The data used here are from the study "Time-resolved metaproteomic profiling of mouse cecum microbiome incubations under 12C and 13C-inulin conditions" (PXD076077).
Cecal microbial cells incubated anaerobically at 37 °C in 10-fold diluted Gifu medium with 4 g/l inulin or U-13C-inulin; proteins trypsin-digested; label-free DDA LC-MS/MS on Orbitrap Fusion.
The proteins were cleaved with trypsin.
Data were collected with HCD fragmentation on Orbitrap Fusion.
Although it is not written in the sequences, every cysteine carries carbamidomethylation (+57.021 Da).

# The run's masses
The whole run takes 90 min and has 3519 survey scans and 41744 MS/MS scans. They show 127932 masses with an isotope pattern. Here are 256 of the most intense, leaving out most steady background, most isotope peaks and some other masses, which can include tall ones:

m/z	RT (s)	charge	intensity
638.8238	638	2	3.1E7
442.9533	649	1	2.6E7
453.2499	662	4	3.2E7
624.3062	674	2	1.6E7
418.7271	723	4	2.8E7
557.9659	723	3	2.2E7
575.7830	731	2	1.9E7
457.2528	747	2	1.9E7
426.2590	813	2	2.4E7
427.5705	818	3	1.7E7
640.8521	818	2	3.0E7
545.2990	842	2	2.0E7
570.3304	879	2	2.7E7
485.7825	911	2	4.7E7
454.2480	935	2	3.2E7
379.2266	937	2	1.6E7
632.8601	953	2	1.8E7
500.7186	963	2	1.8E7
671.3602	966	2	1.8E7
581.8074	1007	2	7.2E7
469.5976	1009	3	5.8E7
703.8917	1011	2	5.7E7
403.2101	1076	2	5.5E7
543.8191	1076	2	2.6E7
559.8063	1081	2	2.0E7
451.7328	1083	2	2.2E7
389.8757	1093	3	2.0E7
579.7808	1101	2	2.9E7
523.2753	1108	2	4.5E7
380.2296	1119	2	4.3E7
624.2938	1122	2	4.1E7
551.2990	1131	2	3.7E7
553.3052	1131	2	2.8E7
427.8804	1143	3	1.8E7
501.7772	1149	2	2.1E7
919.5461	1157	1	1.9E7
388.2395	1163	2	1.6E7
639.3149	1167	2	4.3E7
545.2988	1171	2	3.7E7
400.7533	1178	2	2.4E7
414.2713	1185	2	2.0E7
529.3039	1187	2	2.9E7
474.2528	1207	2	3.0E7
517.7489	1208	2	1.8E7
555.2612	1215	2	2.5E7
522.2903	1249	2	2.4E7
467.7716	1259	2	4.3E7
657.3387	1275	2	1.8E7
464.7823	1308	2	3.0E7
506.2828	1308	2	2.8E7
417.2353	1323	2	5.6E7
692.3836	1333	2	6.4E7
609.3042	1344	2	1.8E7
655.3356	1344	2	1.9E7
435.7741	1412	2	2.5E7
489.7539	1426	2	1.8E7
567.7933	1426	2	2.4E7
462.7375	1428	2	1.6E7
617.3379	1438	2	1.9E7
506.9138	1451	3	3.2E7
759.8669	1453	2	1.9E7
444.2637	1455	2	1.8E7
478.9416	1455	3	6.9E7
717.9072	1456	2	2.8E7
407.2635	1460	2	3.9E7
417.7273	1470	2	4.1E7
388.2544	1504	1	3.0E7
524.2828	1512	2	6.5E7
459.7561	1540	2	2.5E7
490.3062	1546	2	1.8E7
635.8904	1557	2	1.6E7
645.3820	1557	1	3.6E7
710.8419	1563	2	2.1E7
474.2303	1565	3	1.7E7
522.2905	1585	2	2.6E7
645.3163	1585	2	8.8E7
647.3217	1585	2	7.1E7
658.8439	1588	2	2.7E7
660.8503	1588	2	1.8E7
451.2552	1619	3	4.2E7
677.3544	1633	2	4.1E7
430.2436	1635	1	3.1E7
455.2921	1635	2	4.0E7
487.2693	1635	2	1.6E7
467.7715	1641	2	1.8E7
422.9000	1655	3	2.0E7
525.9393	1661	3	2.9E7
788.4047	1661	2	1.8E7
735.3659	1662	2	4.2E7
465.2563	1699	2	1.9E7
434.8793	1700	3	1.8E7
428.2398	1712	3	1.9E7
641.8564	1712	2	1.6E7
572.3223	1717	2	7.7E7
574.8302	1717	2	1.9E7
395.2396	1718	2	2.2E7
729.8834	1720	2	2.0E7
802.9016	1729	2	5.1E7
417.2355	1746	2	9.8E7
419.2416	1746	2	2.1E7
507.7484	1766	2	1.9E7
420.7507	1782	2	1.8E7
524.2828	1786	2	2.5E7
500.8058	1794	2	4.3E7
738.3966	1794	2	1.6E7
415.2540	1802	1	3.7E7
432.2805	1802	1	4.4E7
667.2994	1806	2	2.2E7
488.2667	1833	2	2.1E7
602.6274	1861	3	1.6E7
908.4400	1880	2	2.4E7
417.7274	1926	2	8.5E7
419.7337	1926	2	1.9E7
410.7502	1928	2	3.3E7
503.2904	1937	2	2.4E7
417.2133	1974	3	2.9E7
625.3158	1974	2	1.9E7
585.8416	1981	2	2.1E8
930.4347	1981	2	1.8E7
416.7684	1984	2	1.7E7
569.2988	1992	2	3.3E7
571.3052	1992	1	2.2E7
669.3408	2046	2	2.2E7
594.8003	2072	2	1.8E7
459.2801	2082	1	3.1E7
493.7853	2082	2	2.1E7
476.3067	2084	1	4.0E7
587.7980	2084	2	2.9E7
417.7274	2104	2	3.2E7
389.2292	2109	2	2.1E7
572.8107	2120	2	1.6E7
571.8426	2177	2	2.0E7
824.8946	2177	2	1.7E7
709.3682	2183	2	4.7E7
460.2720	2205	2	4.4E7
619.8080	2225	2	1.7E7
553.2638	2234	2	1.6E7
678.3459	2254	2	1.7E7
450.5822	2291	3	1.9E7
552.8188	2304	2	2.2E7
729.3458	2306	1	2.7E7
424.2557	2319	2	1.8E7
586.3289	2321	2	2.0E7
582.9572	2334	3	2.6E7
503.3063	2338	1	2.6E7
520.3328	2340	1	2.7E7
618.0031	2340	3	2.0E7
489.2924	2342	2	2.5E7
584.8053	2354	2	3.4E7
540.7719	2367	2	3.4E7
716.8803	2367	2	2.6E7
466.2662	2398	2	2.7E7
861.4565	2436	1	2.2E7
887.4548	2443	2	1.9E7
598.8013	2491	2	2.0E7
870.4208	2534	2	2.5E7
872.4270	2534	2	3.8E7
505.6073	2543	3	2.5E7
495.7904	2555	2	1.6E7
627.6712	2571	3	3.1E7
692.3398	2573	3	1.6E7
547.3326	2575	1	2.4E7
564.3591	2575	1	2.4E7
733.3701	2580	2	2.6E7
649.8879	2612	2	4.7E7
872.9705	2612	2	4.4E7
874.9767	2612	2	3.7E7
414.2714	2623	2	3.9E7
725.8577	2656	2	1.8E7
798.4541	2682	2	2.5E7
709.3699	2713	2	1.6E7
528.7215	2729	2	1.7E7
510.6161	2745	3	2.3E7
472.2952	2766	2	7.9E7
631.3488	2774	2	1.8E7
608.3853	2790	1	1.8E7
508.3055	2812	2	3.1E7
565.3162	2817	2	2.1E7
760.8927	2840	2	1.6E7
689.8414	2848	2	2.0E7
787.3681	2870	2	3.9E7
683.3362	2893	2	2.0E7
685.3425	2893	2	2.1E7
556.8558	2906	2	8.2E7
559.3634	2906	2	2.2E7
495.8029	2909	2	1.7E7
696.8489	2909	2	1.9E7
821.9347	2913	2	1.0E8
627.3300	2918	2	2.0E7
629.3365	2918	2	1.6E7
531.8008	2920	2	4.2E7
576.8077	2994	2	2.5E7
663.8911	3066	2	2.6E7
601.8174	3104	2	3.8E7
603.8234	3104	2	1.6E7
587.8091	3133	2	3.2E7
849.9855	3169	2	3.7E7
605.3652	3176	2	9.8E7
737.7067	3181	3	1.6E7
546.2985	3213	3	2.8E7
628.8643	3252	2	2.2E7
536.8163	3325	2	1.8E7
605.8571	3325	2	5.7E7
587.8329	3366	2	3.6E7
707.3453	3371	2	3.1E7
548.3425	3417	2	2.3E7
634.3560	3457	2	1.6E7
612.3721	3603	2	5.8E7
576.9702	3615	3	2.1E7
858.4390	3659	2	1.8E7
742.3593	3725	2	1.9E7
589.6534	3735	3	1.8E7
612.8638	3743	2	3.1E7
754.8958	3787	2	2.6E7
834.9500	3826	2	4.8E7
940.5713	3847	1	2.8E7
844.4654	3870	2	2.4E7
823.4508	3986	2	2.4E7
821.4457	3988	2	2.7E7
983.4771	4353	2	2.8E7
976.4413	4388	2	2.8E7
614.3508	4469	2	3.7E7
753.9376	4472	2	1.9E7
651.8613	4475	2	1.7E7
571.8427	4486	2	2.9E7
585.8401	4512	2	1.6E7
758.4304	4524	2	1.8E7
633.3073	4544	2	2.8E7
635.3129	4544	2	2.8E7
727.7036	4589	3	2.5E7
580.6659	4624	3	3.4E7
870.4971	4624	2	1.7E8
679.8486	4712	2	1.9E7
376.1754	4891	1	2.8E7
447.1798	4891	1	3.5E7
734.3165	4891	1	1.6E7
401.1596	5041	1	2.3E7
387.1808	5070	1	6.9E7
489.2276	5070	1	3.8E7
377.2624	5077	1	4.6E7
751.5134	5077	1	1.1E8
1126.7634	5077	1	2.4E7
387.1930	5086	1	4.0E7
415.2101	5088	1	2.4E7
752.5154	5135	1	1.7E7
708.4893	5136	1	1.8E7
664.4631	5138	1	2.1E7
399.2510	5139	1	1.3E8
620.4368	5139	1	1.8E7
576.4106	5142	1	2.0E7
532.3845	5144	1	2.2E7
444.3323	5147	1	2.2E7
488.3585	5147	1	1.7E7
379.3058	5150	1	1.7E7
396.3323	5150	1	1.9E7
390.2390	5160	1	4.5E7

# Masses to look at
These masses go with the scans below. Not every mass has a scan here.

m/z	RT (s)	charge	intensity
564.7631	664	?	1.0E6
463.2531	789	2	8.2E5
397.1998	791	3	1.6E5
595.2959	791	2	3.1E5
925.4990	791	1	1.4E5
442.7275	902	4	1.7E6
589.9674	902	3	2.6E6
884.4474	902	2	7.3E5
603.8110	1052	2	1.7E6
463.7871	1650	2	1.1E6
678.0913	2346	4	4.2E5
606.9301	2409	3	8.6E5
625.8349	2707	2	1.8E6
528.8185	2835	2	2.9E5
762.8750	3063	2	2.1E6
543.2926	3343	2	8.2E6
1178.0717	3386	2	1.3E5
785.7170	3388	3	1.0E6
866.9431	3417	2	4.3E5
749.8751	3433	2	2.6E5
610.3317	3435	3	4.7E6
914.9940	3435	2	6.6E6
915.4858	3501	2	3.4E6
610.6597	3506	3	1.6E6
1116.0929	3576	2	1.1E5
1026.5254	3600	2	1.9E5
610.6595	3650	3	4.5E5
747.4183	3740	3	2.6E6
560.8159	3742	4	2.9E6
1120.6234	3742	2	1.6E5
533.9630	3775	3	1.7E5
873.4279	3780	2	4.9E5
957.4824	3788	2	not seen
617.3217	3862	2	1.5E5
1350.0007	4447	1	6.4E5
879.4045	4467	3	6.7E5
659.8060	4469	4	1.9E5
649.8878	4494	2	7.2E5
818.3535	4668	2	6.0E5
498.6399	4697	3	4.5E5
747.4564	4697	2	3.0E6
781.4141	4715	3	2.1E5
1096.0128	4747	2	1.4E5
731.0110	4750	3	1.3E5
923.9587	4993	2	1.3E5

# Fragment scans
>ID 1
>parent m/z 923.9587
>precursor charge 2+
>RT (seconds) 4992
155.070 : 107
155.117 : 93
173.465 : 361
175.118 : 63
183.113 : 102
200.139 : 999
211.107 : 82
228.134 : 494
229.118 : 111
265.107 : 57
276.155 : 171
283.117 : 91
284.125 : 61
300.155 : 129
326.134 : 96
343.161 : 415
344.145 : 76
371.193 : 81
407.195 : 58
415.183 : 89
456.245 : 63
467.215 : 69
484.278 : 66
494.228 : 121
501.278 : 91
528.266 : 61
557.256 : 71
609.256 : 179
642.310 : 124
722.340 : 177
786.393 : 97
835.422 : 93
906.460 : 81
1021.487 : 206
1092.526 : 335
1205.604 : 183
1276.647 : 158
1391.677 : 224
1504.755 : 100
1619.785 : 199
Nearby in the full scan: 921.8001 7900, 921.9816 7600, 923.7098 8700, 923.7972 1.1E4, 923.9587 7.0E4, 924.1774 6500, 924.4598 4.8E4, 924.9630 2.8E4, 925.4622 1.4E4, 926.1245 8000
What it could be: no reliable match

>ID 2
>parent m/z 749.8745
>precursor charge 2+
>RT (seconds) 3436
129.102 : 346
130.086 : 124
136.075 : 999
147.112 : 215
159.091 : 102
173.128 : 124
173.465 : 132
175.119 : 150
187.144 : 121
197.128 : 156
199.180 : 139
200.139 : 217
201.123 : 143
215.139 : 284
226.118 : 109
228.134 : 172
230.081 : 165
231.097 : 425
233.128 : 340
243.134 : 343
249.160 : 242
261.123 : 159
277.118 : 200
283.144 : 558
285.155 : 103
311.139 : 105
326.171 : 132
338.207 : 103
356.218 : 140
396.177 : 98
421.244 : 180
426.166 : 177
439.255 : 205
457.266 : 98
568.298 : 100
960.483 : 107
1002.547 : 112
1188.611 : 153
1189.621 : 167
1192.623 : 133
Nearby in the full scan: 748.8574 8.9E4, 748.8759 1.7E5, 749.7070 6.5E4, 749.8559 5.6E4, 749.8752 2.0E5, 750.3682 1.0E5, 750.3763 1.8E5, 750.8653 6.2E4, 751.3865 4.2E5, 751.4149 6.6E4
What it could be:
  FYDAADDINLTLK (confidence 90%)
Peak identities:
136.075,immonium Y
283.144,a2
129.102,y1-H2O
147.112,y1
426.166,b3
1189.621,y11 M+1
1188.611,y11
130.086,y1-NH3
1002.547,y9
311.139,b2

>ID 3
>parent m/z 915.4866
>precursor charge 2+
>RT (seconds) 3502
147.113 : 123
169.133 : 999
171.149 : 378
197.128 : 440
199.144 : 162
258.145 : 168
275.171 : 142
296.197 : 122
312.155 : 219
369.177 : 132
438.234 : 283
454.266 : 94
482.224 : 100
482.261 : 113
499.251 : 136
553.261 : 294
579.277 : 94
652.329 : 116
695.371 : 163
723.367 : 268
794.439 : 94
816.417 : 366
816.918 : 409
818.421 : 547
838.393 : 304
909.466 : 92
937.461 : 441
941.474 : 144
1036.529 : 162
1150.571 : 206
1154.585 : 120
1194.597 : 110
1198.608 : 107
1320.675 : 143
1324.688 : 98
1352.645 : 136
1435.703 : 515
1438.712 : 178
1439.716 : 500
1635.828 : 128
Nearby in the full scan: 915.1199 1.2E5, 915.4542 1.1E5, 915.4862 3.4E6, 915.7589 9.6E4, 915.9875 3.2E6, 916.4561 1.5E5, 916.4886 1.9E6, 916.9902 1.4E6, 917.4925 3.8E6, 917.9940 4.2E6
What it could be:
  VVPVN(+0.98)GLNVVDAVDYQK (confidence 99%)
Peak identities:
169.133,int(VP-CO)
1435.703,y13
937.461,y8
197.128,int(VP)
816.918,y15++ M+1
171.149,a2
816.417,y15++
838.393,y7
553.261,y4
438.234,y3
723.367,y6
312.155,int(PVN(+0.98))
1150.571,y10
258.145,y2-NH3
199.144,b2
1036.529,y9
1320.675,y12
275.171,y2
369.177,int(PVN(+0.98)G)
147.113,y1
296.197,b3
652.329,y5
482.261,int(PVN(+0.98)GL)
794.439,b8

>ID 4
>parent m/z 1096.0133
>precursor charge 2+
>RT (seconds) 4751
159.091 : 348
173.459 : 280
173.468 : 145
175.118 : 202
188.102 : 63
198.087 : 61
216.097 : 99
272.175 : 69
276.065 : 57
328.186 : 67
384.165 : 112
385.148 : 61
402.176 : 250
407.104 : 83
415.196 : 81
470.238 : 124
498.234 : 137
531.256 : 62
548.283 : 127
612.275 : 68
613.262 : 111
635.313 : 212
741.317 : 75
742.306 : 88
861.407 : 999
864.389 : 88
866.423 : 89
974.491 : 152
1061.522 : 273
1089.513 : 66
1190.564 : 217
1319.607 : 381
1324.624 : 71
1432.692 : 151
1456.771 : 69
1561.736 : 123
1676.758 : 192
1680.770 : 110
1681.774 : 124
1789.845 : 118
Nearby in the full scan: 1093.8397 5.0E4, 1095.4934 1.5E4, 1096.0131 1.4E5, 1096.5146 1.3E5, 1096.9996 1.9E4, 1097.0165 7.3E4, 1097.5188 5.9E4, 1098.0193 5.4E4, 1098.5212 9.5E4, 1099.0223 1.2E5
What it could be:
  QSWIDEIEESLPESPFER (confidence 99%)
Peak identities:
861.407,y7
1319.607,y11
159.091,immonium W
1061.522,y9
402.176,b3
1190.564,y10
635.313,y5
175.118,y1
1676.758,y14
974.491,y8
1432.692,y12
498.234,b4-NH3
548.283,y4
1561.736,y13
1789.845,y15
384.165,b3-H2O
613.262,b5-NH3
216.097,b2
742.306,b6-NH3
415.196,int(WID)
741.317,b6-H2O
612.275,b5-H2O
188.102,a2
385.148,b3-NH3
198.087,b2-H2O

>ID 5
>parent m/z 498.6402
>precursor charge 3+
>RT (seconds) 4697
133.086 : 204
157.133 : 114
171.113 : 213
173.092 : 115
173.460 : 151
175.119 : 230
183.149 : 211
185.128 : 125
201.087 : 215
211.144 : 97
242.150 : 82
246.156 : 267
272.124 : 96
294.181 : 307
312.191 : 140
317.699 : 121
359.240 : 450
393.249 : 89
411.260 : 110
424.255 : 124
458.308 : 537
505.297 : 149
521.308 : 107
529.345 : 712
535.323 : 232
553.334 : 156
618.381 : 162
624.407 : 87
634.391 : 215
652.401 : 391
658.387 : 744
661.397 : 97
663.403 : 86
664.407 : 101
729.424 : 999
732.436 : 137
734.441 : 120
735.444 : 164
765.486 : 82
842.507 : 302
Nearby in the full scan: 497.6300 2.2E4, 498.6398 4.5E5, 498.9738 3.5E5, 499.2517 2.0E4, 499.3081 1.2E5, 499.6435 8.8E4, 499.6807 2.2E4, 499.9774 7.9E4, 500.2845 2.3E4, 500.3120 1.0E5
What it could be:
  LGAPITVIAEAVLAR (confidence 99%)
Peak identities:
729.424,y7
658.387,y6
529.345,y5
458.308,y4
359.240,y3
652.401,b7
294.181,int(PIT-H2O)
842.507,y8
246.156,y2
535.323,b6-H2O
175.119,y1
634.391,b7-H2O
201.087,int(AE)
171.113,b2
183.149,int(PI-CO)
553.334,b6
312.191,int(PIT)
185.128,int(IA)
173.092,int(AE-CO)
157.133,int(IA-CO)
411.260,int(PITV)
211.144,int(PI)
272.124,int(AEA)
624.407,a7
242.150,b3
765.486,b8

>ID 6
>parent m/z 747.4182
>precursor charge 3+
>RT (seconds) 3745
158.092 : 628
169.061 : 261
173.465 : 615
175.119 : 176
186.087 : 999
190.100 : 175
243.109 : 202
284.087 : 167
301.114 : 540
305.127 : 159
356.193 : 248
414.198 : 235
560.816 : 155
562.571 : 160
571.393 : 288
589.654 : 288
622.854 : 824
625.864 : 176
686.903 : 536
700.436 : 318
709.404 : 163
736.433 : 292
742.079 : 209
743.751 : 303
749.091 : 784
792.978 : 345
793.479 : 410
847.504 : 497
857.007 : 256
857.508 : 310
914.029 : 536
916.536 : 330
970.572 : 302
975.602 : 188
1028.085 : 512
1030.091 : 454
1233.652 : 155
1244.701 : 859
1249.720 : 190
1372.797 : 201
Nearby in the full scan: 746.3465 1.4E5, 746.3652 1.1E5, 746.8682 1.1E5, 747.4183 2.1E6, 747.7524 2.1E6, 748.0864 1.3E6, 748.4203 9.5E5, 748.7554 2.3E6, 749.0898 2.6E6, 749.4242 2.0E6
What it could be:
  NADLNQLVKPGDKFEALVLR (confidence 99%)
Peak identities:
186.087,b2
1244.701,y11
622.854,y11++
158.092,a2
301.114,b3
686.903,y12++
914.029,y16++
1028.085,y18++
847.504,y7
793.479,y14++ M+1
792.978,y14++
700.436,y6
857.508,y15++ M+1
970.572,y17++
736.433,y13++
571.393,y5
169.061,b2-NH3
857.007,y15++
356.193,int(LNQ)
414.198,b4
243.109,int(NQ)
1372.797,y12
975.602,y8
175.119,y1
284.087,b3-NH3
709.404,y19+++

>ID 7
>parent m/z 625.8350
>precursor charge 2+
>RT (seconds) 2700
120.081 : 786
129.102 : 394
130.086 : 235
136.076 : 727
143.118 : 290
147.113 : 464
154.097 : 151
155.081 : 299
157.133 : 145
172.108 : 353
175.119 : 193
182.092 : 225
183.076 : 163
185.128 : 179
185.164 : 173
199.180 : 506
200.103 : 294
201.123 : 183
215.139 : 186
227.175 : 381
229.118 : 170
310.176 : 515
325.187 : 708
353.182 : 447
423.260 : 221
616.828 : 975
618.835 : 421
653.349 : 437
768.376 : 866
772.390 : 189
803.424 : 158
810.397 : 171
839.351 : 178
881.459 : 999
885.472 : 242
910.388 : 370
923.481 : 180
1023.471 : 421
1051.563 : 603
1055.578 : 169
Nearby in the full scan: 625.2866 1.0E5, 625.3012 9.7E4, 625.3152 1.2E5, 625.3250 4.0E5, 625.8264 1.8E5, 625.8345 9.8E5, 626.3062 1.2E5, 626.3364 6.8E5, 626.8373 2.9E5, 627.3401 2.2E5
What it could be:
  QAGLLDTELYK (confidence 99%)
Peak identities:
881.459,y7
616.828,precursor-H2O++
768.376,y6
136.076,immonium Y
1051.563,y9
310.176,y2
199.180,int(LL-CO)
147.113,y1
353.182,b4-NH3
653.349,y5
129.102,y1-H2O
227.175,int(LL)
172.108,a2
200.103,b2
130.086,y1-NH3
182.092,b2-H2O
423.260,y3
201.123,int(LD-CO)
923.481,b9-H2O
810.397,b8-H2O
229.118,int(LD)
183.076,b2-NH3

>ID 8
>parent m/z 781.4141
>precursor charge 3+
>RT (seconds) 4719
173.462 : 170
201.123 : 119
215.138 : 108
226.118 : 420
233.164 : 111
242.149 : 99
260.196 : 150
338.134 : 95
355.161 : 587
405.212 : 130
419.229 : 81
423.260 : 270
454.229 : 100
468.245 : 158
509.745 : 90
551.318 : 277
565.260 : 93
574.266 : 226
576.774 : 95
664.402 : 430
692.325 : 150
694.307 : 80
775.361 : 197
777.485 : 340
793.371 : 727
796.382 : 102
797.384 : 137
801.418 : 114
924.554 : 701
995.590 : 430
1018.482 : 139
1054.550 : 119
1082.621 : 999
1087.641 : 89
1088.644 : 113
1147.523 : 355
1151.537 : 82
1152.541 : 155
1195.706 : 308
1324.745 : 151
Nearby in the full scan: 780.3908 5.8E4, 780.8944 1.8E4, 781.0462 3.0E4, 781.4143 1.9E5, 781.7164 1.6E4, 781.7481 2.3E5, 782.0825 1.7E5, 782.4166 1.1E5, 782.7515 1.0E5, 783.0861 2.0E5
What it could be:
  VGDKEYTPQEISAFILQYIK (confidence 99%)
Peak identities:
1082.621,y9
793.371,b7
924.554,y7
355.161,int(PQE)
995.590,y8
664.402,y5
226.118,int(PQ)
1147.523,b10
777.485,y6
1195.706,y10
551.318,y4
423.260,y3
574.266,b10++
775.361,b7-H2O
468.245,int(PQEI)
1324.745,y11
692.325,b6
260.196,y2
1018.482,b9
405.212,int(LQY)
201.123,int(IS)
242.149,int(LQ)
565.260,b10-H2O++
509.745,b9++
419.229,int(ISAF)

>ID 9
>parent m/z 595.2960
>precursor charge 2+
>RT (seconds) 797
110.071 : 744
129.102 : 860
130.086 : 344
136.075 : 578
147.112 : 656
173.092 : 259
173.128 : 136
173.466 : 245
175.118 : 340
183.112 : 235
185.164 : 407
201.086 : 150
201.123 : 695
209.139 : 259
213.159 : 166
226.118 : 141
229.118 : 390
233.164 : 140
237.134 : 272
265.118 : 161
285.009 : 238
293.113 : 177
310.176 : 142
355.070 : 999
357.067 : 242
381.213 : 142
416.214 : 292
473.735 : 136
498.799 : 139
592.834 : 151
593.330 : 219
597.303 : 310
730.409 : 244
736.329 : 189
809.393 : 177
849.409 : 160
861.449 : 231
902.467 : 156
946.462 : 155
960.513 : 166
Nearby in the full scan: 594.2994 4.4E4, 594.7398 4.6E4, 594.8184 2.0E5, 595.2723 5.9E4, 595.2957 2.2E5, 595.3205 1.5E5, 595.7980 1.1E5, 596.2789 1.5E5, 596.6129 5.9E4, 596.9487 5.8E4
What it could be:
  AATHELADYAK (confidence 90%)
Peak identities:
129.102,y1-H2O
110.071,immonium H
201.123,y2-NH3
147.112,y1
136.075,immonium Y
130.086,y1-NH3
946.462,y8
381.213,y3
226.118,b3-H2O
473.735,y8++

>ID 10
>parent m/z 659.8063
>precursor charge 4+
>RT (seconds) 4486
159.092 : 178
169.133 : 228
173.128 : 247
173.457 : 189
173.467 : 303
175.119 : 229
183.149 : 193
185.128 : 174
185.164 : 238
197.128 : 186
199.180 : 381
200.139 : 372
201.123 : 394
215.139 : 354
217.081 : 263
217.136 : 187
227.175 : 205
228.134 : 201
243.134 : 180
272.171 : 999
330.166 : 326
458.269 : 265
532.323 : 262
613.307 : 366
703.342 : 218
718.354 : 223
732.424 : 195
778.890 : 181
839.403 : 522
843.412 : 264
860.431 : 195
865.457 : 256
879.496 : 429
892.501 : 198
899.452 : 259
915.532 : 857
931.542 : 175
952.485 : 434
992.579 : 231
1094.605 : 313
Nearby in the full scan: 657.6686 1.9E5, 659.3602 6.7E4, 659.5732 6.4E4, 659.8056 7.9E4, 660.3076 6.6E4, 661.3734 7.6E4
What it could be:
  IACDLVDEGMRTEEEAVAM(+15.99)IDPR (confidence 60%)
Peak identities:
272.171,y2
175.119,y1
718.354,y6
185.128,b2

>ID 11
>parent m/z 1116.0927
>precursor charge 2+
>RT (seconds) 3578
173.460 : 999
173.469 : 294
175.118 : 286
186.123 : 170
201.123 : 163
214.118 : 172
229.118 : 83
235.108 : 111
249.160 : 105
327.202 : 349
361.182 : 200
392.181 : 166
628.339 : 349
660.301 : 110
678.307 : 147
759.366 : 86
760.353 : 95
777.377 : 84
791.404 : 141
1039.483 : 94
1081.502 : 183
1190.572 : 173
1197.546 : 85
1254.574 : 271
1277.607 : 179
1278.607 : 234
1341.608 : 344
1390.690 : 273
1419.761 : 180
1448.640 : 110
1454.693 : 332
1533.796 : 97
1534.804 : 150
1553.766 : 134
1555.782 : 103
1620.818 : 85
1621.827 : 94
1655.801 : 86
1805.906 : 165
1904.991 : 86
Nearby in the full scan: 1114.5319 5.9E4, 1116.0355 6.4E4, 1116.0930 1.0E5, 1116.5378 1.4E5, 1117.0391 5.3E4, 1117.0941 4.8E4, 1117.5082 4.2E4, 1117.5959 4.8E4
What it could be:
  NVIVGQSGGPTAAINSSLAGVYR (confidence 90%)
Peak identities:
327.202,b3
175.118,y1
1419.761,y14
214.118,b2
186.123,a2
1805.906,y19
1534.804,y16 M+1
1533.796,y16
1621.827,y17 M+1
1904.991,y20
1620.818,y17
Looks chimeric with: DLYANTVLSGGTTM(+15.99)YPGIADR (2+, m/z 1116.04): b2 229.118, y3 361.182, b3 392.181, y6 628.339, b6 678.307, b7 777.377, y7 791.404, y9 1039.483, y11 1197.546, y12 1254.574, y13 1341.608, y14 1454.693, y15 1553.766

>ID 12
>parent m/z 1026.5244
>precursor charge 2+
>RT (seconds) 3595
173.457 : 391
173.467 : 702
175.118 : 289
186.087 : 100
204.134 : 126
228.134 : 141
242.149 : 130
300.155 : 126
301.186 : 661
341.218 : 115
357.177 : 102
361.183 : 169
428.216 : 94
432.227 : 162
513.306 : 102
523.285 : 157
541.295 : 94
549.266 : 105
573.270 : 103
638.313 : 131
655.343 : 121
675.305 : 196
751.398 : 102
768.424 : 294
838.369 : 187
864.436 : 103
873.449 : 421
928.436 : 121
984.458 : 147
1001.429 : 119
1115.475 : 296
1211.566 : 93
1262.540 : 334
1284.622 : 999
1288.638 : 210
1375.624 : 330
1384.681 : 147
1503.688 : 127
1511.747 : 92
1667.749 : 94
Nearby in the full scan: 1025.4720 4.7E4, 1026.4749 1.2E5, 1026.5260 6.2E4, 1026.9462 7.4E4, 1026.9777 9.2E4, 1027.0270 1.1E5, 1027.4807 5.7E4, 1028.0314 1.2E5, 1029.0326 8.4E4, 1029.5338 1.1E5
What it could be:
  AGLGELNLPANEPGSSIMPGK (confidence 90%)
Peak identities:
1284.622,y13
301.186,y3
873.449,y9
768.424,b8
432.227,y4
523.285,b6-H2O
228.134,int(LN)
638.313,b7-NH3
242.149,b3
204.134,y2
300.155,int(LGE)
655.343,b7
341.218,int(LNL)
573.270,int(PGSSIM)
513.306,a6
357.177,int(ELN)
751.398,b8-NH3
186.087,int(AN)
541.295,b6
428.216,b5
1511.747,y15

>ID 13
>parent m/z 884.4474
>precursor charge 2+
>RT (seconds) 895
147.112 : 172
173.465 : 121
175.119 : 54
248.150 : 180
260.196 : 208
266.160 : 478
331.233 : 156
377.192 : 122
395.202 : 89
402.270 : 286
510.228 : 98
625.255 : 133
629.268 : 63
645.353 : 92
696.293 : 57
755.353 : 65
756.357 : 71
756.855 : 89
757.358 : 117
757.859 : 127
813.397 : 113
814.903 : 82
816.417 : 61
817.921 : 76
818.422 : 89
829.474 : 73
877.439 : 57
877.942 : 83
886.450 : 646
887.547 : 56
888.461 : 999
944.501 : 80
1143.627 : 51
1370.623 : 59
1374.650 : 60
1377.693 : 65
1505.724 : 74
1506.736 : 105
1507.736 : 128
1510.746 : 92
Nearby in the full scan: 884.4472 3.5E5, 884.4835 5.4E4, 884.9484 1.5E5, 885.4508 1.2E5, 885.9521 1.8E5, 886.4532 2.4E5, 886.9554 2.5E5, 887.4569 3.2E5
What it could be:
  HKEDDAKDAIQDAAIK (confidence 99%)
Peak identities:
266.160,b2
402.270,y4
260.196,y2
248.150,b2-H2O
147.112,y1
331.233,y3
625.255,b5
377.192,b3-H2O
510.228,b4
645.353,y6
395.202,b3
944.501,y9
829.474,y8
696.293,b6
1143.627,y11

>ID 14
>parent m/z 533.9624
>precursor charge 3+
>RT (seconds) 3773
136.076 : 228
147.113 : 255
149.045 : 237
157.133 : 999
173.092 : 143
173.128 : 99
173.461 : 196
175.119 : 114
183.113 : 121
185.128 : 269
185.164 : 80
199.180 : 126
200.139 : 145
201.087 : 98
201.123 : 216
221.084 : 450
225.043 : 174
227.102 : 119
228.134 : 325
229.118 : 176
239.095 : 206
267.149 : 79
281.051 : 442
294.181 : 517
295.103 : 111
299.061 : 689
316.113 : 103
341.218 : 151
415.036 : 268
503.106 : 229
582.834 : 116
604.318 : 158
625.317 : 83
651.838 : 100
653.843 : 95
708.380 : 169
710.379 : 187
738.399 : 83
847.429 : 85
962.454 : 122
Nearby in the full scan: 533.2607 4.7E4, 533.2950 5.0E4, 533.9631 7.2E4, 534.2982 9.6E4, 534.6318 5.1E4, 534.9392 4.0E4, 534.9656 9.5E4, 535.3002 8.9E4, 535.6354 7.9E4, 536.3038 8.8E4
What it could be:
  AILNLIDHSTIDFK (confidence 99%)
Peak identities:
157.133,a2
294.181,y2
185.128,b2
147.113,y1
708.380,y12++
341.218,int(ILN)
962.454,y8
651.838,y11++
847.429,y7

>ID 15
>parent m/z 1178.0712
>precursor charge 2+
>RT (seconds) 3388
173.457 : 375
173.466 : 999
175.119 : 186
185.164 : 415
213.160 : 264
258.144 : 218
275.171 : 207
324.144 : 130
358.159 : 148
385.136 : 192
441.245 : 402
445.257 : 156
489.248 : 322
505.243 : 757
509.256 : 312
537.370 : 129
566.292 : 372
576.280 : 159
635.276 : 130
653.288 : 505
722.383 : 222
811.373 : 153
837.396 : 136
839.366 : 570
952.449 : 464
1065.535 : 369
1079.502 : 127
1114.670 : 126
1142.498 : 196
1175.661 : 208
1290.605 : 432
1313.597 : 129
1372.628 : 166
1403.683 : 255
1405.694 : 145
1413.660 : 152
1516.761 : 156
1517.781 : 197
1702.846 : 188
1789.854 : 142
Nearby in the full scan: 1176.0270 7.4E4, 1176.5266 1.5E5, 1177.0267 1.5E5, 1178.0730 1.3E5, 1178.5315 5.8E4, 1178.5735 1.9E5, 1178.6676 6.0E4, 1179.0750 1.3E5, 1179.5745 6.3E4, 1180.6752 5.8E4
What it could be:
  DGTEIHWIINPNQDGVYQQK (confidence 90%)
Peak identities:
839.366,b7
653.288,b6
952.449,b8
1290.605,y11
566.292,y4
1065.535,b9
1403.683,y12
722.383,y6
258.144,y2-NH3
275.171,y2
385.136,b4-H2O
1702.846,y14
1516.761,y13
811.373,a7
1789.854,b16
324.144,int(HW)
635.276,b6-H2O
1079.502,y9

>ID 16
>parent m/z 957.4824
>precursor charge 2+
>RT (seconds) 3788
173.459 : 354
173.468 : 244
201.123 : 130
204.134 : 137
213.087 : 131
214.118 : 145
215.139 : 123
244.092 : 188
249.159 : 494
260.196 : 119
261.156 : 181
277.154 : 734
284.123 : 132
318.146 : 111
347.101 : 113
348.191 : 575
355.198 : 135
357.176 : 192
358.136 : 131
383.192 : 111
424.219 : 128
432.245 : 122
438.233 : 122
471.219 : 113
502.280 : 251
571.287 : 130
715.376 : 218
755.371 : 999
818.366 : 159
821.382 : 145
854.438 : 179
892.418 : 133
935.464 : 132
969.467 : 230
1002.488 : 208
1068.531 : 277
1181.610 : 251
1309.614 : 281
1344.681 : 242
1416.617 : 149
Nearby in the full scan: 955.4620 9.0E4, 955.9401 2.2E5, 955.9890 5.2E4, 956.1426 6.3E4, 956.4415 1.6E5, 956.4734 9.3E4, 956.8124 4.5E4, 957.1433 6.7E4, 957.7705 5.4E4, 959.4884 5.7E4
What it could be:
  VNNELYLVDVPGYGYAK (confidence 99%)
Peak identities:
755.371,y7
1068.531,y10
1181.610,y11
1344.681,y12
969.467,y9
357.176,int(NEL)
854.438,y8
214.118,b2
358.136,int(NNE)
201.123,y2-NH3
438.233,y4
471.219,int(NNEL)
318.146,int(PGY)

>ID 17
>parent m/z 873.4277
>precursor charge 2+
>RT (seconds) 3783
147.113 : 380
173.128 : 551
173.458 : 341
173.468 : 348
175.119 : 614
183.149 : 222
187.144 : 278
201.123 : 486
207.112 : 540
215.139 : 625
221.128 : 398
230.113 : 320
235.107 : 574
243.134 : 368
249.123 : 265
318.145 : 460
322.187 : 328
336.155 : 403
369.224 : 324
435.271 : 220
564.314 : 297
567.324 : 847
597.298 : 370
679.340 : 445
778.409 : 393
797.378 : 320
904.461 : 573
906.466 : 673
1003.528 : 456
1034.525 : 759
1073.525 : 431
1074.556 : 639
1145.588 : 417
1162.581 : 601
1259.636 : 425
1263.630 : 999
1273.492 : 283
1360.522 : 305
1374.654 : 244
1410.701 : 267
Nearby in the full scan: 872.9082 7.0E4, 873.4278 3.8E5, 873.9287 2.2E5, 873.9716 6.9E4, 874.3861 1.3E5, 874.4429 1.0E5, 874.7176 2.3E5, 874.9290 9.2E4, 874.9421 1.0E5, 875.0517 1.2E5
What it could be:
  YATFTQQQVDEIFR (confidence 99%)
Peak identities:
1263.630,y10
1034.525,y8
906.466,y7
215.139,int(EI-CO)
175.119,y1
1162.581,y9
235.107,b2
207.112,a2
318.145,b3-H2O
679.340,y5
336.155,b3
221.128,int(TF-CO)
778.409,y6
243.134,int(EI)
322.187,y2
230.113,int(TQ)
564.314,y4
1410.701,y11
249.123,int(TF)
435.271,y3

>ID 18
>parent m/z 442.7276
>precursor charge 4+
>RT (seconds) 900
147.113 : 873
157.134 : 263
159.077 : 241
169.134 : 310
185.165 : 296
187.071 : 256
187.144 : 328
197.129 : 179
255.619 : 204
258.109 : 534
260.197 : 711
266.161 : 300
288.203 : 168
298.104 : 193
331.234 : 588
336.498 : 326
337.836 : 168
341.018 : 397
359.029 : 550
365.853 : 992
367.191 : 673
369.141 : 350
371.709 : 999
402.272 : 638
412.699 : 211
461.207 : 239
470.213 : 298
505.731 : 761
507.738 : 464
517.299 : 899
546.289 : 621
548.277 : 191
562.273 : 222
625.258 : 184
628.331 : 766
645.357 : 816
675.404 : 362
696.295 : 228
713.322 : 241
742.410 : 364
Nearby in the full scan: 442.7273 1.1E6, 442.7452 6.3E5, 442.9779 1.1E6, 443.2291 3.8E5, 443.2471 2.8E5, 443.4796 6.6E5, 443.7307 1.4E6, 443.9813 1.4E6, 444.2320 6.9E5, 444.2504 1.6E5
Same neutral mass as scan 13, in a different charge state and at about the same time. Recurring here: that scan's b2, b5, b6, y1, y2, y3, y4 and y6.
What it could be:
  HKEDDAKDAIQDAAIK (confidence 99%)
Peak identities:
517.299,y5
147.113,y1
645.357,y6
628.331,y6-NH3
505.731,b9++
260.197,y2
402.272,y4
331.234,y3
258.109,int(DAA)
266.161,b2
470.213,b8++
187.071,int(DA)
159.077,int(DA-CO)
461.207,b8-H2O++
696.295,b6
562.273,b10++
412.699,b7++
255.619,b4++
625.258,b5

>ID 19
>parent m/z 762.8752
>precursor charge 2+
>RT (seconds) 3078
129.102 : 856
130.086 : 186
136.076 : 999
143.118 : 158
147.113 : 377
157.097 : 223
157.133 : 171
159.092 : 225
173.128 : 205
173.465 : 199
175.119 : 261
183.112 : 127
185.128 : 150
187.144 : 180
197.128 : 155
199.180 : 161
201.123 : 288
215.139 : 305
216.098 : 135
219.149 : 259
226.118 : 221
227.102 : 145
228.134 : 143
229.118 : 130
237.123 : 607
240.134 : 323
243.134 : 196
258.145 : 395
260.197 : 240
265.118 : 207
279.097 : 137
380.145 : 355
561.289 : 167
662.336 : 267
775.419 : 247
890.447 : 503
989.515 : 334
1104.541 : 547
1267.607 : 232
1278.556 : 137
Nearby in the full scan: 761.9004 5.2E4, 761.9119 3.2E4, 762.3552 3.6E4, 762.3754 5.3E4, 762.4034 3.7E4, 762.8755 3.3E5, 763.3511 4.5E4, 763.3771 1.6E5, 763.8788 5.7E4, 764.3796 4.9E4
What it could be:
  GVTYDVDLTADDLK (confidence 99%)
Peak identities:
136.076,immonium Y
129.102,a2
237.123,int(TY-CO)
1104.541,y10
890.447,y8
258.145,b3
147.113,y1
380.145,int(TYD)
989.515,y9
240.134,b3-H2O
215.139,int(LT)
201.123,int(VT)
662.336,y6
775.419,y7
260.197,y2
1267.607,y11
157.097,b2
265.118,int(TY)
173.128,int(VT-CO)
130.086,y1-NH3
187.144,int(LT-CO)
561.289,y5
197.128,int(LT-H2O)
279.097,int(YD)
229.118,int(DL)
183.112,int(VT-H2O)

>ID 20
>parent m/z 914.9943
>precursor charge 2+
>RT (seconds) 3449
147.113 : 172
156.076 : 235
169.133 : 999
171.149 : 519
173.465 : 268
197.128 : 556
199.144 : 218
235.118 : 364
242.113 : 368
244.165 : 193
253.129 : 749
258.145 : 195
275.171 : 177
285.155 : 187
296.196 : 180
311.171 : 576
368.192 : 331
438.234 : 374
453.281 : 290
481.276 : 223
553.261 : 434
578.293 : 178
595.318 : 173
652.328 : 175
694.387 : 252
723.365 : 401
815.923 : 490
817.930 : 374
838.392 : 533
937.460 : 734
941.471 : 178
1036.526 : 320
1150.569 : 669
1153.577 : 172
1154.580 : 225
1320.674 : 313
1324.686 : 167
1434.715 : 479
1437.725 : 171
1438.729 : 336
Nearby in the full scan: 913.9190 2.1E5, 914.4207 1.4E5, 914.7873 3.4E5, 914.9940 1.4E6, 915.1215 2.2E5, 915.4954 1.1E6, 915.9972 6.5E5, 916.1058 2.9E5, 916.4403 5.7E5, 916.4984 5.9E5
Relative to scan 3, this peptide measures about 0.98 Da lighter. The peaks in common include scan 3's y4, y5, y6, y7, y8, y9, y10 and y12. Moved by the same mass, divided by the ion's charge: scan 3's y13 to 1434.715, y15++ to 815.923.
What it could be:
  VVPVNGLNVVDAVDYQK (confidence 99%)
Peak identities:
169.133,int(VP-CO)
937.460,y8
1150.569,y10
311.171,int(PVN)
197.128,int(VP)
838.392,y7
171.149,a2
815.923,y15++
1434.715,y13
553.261,y4
723.365,y6
438.234,y3
368.192,int(PVNG)
1036.526,y9
1320.674,y12
481.276,int(PVNGL)
199.144,b2
258.145,y2-NH3
285.155,int(NGL)
296.196,b3
275.171,y2
652.328,y5
595.318,int(PVNGLN)
147.113,y1

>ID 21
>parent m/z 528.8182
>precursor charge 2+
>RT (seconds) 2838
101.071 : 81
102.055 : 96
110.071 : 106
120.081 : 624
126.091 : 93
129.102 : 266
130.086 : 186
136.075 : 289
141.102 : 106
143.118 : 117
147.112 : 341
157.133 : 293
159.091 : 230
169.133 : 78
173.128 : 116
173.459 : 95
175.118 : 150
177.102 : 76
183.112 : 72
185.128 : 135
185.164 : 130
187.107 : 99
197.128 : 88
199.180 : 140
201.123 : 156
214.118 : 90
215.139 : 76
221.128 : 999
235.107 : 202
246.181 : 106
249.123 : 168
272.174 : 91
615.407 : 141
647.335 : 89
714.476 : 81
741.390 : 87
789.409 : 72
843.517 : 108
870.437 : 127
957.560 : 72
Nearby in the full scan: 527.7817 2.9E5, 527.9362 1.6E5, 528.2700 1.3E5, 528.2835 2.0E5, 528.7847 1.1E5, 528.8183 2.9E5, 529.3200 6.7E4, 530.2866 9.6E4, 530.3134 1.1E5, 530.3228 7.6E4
What it could be:
  VNEVLEIIK (confidence 99%)
Peak identities:
147.112,y1
129.102,y1-H2O
130.086,y1-NH3
615.407,y5
843.517,y7
102.055,immonium E
214.118,b2
714.476,y6
957.560,y8

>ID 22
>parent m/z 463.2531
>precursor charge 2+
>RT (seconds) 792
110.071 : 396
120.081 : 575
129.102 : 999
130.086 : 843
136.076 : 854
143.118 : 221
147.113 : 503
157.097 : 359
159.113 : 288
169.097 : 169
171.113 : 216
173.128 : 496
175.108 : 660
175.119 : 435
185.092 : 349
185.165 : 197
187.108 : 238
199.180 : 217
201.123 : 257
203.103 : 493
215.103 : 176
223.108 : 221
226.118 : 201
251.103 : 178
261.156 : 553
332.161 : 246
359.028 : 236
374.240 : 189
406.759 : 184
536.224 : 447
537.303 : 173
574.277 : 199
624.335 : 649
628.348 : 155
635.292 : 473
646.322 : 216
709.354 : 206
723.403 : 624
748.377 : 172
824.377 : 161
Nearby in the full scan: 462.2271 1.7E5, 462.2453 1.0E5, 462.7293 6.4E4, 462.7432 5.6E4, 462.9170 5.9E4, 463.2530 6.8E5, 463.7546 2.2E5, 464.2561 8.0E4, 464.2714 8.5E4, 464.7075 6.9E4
What it could be:
  TTVSYINK (confidence 99%)
Peak identities:
129.102,y1-H2O
136.076,immonium Y
130.086,y1-NH3
175.108,a2
624.335,y5
723.403,y6
261.156,y2
147.113,y1
173.128,int(TV-CO)
203.103,b2
185.092,b2-H2O
159.113,int(VS-CO)
201.123,int(TV)
187.108,int(VS)
223.108,int(SY-CO)
374.240,y3
251.103,int(SY)
537.303,y4
169.097,int(VS-H2O)

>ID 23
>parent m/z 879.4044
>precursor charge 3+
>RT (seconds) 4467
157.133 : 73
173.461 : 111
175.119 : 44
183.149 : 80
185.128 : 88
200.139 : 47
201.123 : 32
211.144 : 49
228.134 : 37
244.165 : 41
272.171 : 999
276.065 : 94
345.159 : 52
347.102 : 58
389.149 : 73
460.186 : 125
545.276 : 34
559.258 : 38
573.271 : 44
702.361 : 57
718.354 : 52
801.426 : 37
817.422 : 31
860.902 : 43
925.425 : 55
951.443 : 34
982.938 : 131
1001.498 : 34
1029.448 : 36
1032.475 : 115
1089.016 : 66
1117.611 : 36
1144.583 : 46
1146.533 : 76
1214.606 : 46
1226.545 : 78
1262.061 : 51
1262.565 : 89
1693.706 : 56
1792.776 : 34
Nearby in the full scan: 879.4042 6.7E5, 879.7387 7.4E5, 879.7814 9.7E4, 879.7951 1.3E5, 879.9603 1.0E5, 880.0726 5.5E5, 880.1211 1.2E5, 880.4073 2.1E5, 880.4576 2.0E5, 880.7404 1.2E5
What it could be:
  IACDLVDEGM(+15.99)RTEEEAVAMIDPR (confidence 80%)
  IACDLVDEGMRTEEEAVAM(+15.99)IDPR (confidence 15%)
Positional isomers that this scan does not fully resolve.
Peak identities, assuming the first:
272.171,y2
982.938,y17++
460.186,b4
1032.475,y18++
276.065,int(CD)
1262.565,y22++ M+1
185.128,b2
1226.545,y21++
1146.533,y20++
157.133,a2
389.149,int(CDL)
1089.016,y19++
347.102,int(ACD)
702.361,y6
925.425,y16++
345.159,b3
1262.061,y22++
175.119,y1
573.271,b5
860.902,y15++
801.426,y7
545.276,a5

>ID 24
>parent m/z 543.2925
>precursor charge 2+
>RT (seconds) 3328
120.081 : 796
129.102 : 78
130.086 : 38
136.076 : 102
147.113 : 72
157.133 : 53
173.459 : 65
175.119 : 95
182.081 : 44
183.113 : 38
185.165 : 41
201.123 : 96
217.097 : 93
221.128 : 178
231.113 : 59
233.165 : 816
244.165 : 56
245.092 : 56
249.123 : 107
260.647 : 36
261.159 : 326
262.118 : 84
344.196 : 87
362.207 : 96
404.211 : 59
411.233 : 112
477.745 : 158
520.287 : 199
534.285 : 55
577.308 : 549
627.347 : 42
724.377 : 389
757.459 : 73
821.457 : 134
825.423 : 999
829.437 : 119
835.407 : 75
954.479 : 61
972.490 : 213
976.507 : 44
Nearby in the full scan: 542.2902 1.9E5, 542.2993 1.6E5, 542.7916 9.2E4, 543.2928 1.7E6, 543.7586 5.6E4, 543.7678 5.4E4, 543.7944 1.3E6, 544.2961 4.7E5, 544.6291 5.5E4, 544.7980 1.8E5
What it could be:
  IFTFGPTFR (confidence 99%)
Peak identities:
825.423,y7
233.165,a2
120.081,immonium F
577.308,y5
724.377,y6
261.159,b2
972.490,y8
520.287,y4
221.128,int(FT-CO)
477.745,y8-H2O++
249.123,int(FT)
362.207,b3
175.119,y1
344.196,b3-H2O
954.479,y8-H2O
404.211,y7-H2O++
231.113,int(FT-H2O)
534.285,precursor-H2O++
260.647,y4++

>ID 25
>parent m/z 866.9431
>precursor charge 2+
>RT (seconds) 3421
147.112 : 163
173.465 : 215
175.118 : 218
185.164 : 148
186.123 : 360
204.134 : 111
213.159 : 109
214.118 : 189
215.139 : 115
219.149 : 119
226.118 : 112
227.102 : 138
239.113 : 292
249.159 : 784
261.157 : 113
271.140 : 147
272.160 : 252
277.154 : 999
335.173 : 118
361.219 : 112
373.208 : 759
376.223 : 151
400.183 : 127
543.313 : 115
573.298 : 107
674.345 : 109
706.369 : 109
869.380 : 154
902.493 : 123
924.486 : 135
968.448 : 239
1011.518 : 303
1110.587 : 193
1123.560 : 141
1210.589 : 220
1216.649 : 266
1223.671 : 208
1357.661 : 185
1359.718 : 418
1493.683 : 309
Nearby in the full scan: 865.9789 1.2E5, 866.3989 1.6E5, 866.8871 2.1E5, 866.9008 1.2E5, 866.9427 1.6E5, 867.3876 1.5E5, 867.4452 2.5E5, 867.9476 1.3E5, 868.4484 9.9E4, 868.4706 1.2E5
What it could be:
  YLVFSSSAATYGIPEK (confidence 99%)
Peak identities:
277.154,b2
249.159,a2
373.208,y3
1210.589,y12
1357.661,y13
147.112,y1
376.223,b3
1123.560,y11
543.313,y5
706.369,y6

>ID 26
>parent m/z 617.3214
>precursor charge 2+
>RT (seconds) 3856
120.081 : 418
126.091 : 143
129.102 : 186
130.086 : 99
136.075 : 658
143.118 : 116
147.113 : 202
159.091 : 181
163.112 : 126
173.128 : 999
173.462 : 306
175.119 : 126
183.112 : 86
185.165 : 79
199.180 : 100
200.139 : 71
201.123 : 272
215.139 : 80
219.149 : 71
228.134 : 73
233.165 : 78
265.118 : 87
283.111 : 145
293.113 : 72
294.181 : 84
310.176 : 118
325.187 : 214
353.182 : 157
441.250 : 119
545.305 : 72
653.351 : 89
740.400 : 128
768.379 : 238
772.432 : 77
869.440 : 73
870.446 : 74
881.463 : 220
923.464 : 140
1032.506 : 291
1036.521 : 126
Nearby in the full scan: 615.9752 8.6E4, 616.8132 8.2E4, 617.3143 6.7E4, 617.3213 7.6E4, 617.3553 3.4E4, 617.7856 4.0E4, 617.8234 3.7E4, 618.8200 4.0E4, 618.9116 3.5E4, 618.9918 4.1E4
Against scan 7, this peptide measures about 17.03 Da lighter. The peaks in common include that scan's y1, y2, y5, y6 and y7.
What it could be:
  (-17.03)-QAGLLDTELYK (confidence 99%)
Peak identities:
136.075,immonium Y
768.379,y6
881.463,y7
325.187,a4
147.113,y1
129.102,y1-H2O
353.182,b4
310.176,y2
130.086,y1-NH3
653.351,y5
Looks chimeric with: SIYEDALFFK (2+, m/z 616.81): b2 201.123, y2 294.181, y3 441.250, y6 740.400, y7 869.440, y8 1032.506

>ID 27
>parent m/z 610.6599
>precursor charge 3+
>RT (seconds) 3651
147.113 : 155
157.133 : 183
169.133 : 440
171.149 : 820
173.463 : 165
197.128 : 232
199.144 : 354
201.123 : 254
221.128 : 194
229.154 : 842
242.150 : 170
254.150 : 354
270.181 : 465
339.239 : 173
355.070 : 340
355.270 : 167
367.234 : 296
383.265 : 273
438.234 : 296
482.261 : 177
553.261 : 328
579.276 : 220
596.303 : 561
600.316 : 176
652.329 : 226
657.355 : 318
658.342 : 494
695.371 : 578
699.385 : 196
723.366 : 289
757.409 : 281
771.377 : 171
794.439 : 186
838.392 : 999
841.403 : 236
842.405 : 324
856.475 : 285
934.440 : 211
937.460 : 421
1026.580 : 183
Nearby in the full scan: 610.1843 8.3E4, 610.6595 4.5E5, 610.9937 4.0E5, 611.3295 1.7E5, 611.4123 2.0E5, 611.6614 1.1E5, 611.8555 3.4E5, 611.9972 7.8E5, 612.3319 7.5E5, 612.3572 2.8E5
Same neutral mass as scan 3, in a different charge state, but 2 min later. Recurring here: that scan's b8, y1, y3, y4, y5, y6, y7 and y8.
What it could be:
  VVPVN(+0.98)GLNVVDAVDYQK (confidence 75%)
  VVPVNGLN(+0.98)VVDAVDYQK (confidence 15%)
Positional isomers that this scan does not fully resolve.
Peak identities, assuming the first:
838.392,y7
171.149,a2
596.303,int(PVN(+0.98)GLN)
937.460,y8
199.144,b2
553.261,y4
438.234,y3
723.366,y6
652.329,y5
794.439,b8
482.261,int(PVN(+0.98)GL)
147.113,y1

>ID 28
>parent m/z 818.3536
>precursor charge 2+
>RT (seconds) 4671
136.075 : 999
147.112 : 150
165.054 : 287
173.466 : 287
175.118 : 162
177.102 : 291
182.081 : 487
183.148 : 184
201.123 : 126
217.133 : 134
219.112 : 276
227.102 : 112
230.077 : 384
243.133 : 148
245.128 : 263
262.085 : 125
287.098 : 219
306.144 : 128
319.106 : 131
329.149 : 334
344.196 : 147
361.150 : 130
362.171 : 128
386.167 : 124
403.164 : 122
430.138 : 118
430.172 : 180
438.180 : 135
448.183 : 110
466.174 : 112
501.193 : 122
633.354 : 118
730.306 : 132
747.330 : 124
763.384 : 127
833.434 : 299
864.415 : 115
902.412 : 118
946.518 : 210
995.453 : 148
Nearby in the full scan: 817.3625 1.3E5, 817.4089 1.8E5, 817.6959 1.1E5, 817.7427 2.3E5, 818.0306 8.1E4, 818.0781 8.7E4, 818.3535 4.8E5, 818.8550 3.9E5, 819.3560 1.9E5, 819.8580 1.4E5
What it could be:
  NDGVDFVLECTGFY (confidence 99%)
Peak identities:
136.075,immonium Y
182.081,y1
230.077,b2
329.149,y2
287.098,b3
730.306,b7-NH3
319.106,int(CTG)
306.144,int(TGF)
362.171,int(VDF)
386.167,b4
747.330,b7
403.164,int(LEC)
501.193,b5
466.174,int(CTGF)

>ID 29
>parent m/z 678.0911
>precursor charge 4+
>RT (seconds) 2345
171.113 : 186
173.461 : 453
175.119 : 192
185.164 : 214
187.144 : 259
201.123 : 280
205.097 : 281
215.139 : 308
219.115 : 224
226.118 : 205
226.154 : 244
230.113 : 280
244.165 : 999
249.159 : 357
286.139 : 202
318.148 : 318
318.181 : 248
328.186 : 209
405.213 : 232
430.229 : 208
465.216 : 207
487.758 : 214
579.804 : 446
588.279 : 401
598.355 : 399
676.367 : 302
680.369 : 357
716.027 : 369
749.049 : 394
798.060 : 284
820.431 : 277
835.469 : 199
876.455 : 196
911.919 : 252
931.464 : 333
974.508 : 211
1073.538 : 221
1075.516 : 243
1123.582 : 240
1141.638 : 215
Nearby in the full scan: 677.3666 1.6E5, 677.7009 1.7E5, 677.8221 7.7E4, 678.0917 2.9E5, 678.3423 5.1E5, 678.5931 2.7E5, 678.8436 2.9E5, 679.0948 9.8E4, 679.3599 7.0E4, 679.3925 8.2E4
What it could be:
  FGLM(+15.99)VADENDKITEFQEKPKEPK (confidence 90%)
Peak identities:
244.165,y2
598.355,y5
749.049,y19+++
716.027,y18+++
318.148,int(GLM(+15.99))
798.060,y20+++
205.097,b2
318.181,b3
226.154,y2-H2O
1073.538,y18++
465.216,b4
286.139,int(VAD)

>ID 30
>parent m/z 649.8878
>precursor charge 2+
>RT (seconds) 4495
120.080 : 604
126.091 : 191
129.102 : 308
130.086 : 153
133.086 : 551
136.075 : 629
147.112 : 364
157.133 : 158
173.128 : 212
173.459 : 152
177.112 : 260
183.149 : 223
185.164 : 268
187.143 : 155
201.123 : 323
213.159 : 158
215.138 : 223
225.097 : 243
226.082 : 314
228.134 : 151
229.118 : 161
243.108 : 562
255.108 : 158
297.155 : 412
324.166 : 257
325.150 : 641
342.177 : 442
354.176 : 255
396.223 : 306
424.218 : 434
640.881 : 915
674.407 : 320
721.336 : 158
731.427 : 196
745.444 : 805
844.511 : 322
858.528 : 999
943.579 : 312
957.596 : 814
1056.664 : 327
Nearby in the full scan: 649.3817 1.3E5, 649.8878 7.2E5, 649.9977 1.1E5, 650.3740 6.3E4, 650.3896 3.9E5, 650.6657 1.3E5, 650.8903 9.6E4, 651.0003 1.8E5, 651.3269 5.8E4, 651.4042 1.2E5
What it could be:
  QNVVLATIE(+14.02)GLK (confidence 85%)
Peak identities:
858.528,y8
640.881,precursor-H2O++
957.596,y9
745.444,y7
325.150,b3-NH3
243.108,b2
342.177,b3
424.218,b4-NH3
147.112,y1
1056.664,y10
674.407,y6
226.082,b2-NH3
129.102,y1-H2O
185.164,int(VL-CO)
324.166,b3-H2O
225.097,b2-H2O
215.138,int(TI)
213.159,int(VL)
187.143,int(TI-CO)
130.086,y1-NH3

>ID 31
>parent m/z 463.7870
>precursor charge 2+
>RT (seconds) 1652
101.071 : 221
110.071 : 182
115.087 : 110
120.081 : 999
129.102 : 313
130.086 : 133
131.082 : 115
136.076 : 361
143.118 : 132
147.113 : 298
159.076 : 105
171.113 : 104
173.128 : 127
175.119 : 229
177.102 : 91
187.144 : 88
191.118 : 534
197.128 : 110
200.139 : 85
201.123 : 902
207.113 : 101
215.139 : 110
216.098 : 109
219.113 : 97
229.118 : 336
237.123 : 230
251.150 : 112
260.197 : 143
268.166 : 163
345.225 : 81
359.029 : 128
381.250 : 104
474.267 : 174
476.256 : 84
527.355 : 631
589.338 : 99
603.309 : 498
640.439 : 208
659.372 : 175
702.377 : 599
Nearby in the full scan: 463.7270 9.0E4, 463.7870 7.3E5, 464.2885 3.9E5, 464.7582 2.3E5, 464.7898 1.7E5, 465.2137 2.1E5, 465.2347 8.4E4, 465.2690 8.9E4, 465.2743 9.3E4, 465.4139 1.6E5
What it could be:
  ASQIPGIIK (confidence 99%)
Peak identities:
527.355,y5
129.102,y1-H2O
147.113,y1
101.071,immonium Q
640.439,y6
260.197,y2
130.086,y1-NH3
131.082,a2
159.076,b2

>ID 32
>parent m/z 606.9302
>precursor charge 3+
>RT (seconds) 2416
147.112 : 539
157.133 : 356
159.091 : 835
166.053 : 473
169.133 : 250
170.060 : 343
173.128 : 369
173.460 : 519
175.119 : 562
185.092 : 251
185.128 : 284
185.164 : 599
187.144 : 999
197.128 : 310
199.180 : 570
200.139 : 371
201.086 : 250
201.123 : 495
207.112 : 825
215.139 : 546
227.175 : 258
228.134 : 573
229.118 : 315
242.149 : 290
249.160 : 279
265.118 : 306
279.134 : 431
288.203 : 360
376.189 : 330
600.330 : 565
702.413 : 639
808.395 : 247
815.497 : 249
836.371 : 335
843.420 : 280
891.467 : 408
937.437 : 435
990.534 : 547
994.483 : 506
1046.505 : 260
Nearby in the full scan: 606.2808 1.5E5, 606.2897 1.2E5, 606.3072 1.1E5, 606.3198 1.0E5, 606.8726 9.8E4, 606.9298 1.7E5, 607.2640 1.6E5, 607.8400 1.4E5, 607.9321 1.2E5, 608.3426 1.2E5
What it could be:
  WCDGSYLEDQDKFR (confidence 60%)
Peak identities:
159.091,immonium W
175.119,y1
937.437,y7
808.395,y6

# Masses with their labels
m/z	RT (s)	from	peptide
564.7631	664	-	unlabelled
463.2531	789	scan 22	TTVSYINK
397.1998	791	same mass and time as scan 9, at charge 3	AATHELADYAK
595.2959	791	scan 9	AATHELADYAK
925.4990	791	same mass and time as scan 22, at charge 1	TTVSYINK
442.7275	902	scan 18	HKEDDAKDAIQDAAIK
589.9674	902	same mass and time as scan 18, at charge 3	HKEDDAKDAIQDAAIK
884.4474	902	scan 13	HKEDDAKDAIQDAAIK
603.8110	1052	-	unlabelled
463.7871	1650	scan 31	ASQIPGIIK
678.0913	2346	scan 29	FGLM(+15.99)VADENDKITEFQEKPKEPK
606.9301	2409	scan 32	WCDGSYLEDQDKFR (uncertain)
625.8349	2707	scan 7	QAGLLDTELYK
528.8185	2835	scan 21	VNEVLEIIK
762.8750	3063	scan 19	GVTYDVDLTADDLK
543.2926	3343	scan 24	IFTFGPTFR
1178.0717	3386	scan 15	DGTEIHWIINPNQDGVYQQK
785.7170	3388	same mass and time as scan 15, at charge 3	DGTEIHWIINPNQDGVYQQK
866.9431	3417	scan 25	YLVFSSSAATYGIPEK
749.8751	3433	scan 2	FYDAADDINLTLK
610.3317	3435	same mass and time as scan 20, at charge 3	VVPVNGLNVVDAVDYQK
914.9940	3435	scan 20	VVPVNGLNVVDAVDYQK
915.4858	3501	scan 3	VVPVN(+0.98)GLNVVDAVDYQK
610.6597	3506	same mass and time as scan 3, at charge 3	VVPVN(+0.98)GLNVVDAVDYQK
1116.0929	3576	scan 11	NVIVGQSGGPTAAINSSLAGVYR
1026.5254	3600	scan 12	AGLGELNLPANEPGSSIMPGK
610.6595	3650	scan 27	VVPVN(+0.98)GLNVVDAVDYQK (site uncertain)
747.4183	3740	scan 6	NADLNQLVKPGDKFEALVLR
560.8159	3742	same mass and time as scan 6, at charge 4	NADLNQLVKPGDKFEALVLR
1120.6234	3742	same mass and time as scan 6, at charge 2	NADLNQLVKPGDKFEALVLR
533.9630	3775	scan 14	AILNLIDHSTIDFK
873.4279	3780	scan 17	YATFTQQQVDEIFR
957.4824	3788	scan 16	VNNELYLVDVPGYGYAK
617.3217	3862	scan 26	(-17.03)-QAGLLDTELYK
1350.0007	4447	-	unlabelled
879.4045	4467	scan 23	IACDLVDEGM(+15.99)RTEEEAVAMIDPR (site uncertain)
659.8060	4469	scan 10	IACDLVDEGMRTEEEAVAM(+15.99)IDPR (uncertain)
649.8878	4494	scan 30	QNVVLATIE(+14.02)GLK
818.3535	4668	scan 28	NDGVDFVLECTGFY
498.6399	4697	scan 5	LGAPITVIAEAVLAR
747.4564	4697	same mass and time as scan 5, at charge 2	LGAPITVIAEAVLAR
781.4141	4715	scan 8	VGDKEYTPQEISAFILQYIK
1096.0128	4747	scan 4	QSWIDEIEESLPESPFER
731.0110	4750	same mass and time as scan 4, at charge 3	QSWIDEIEESLPESPFER
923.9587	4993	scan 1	unlabelled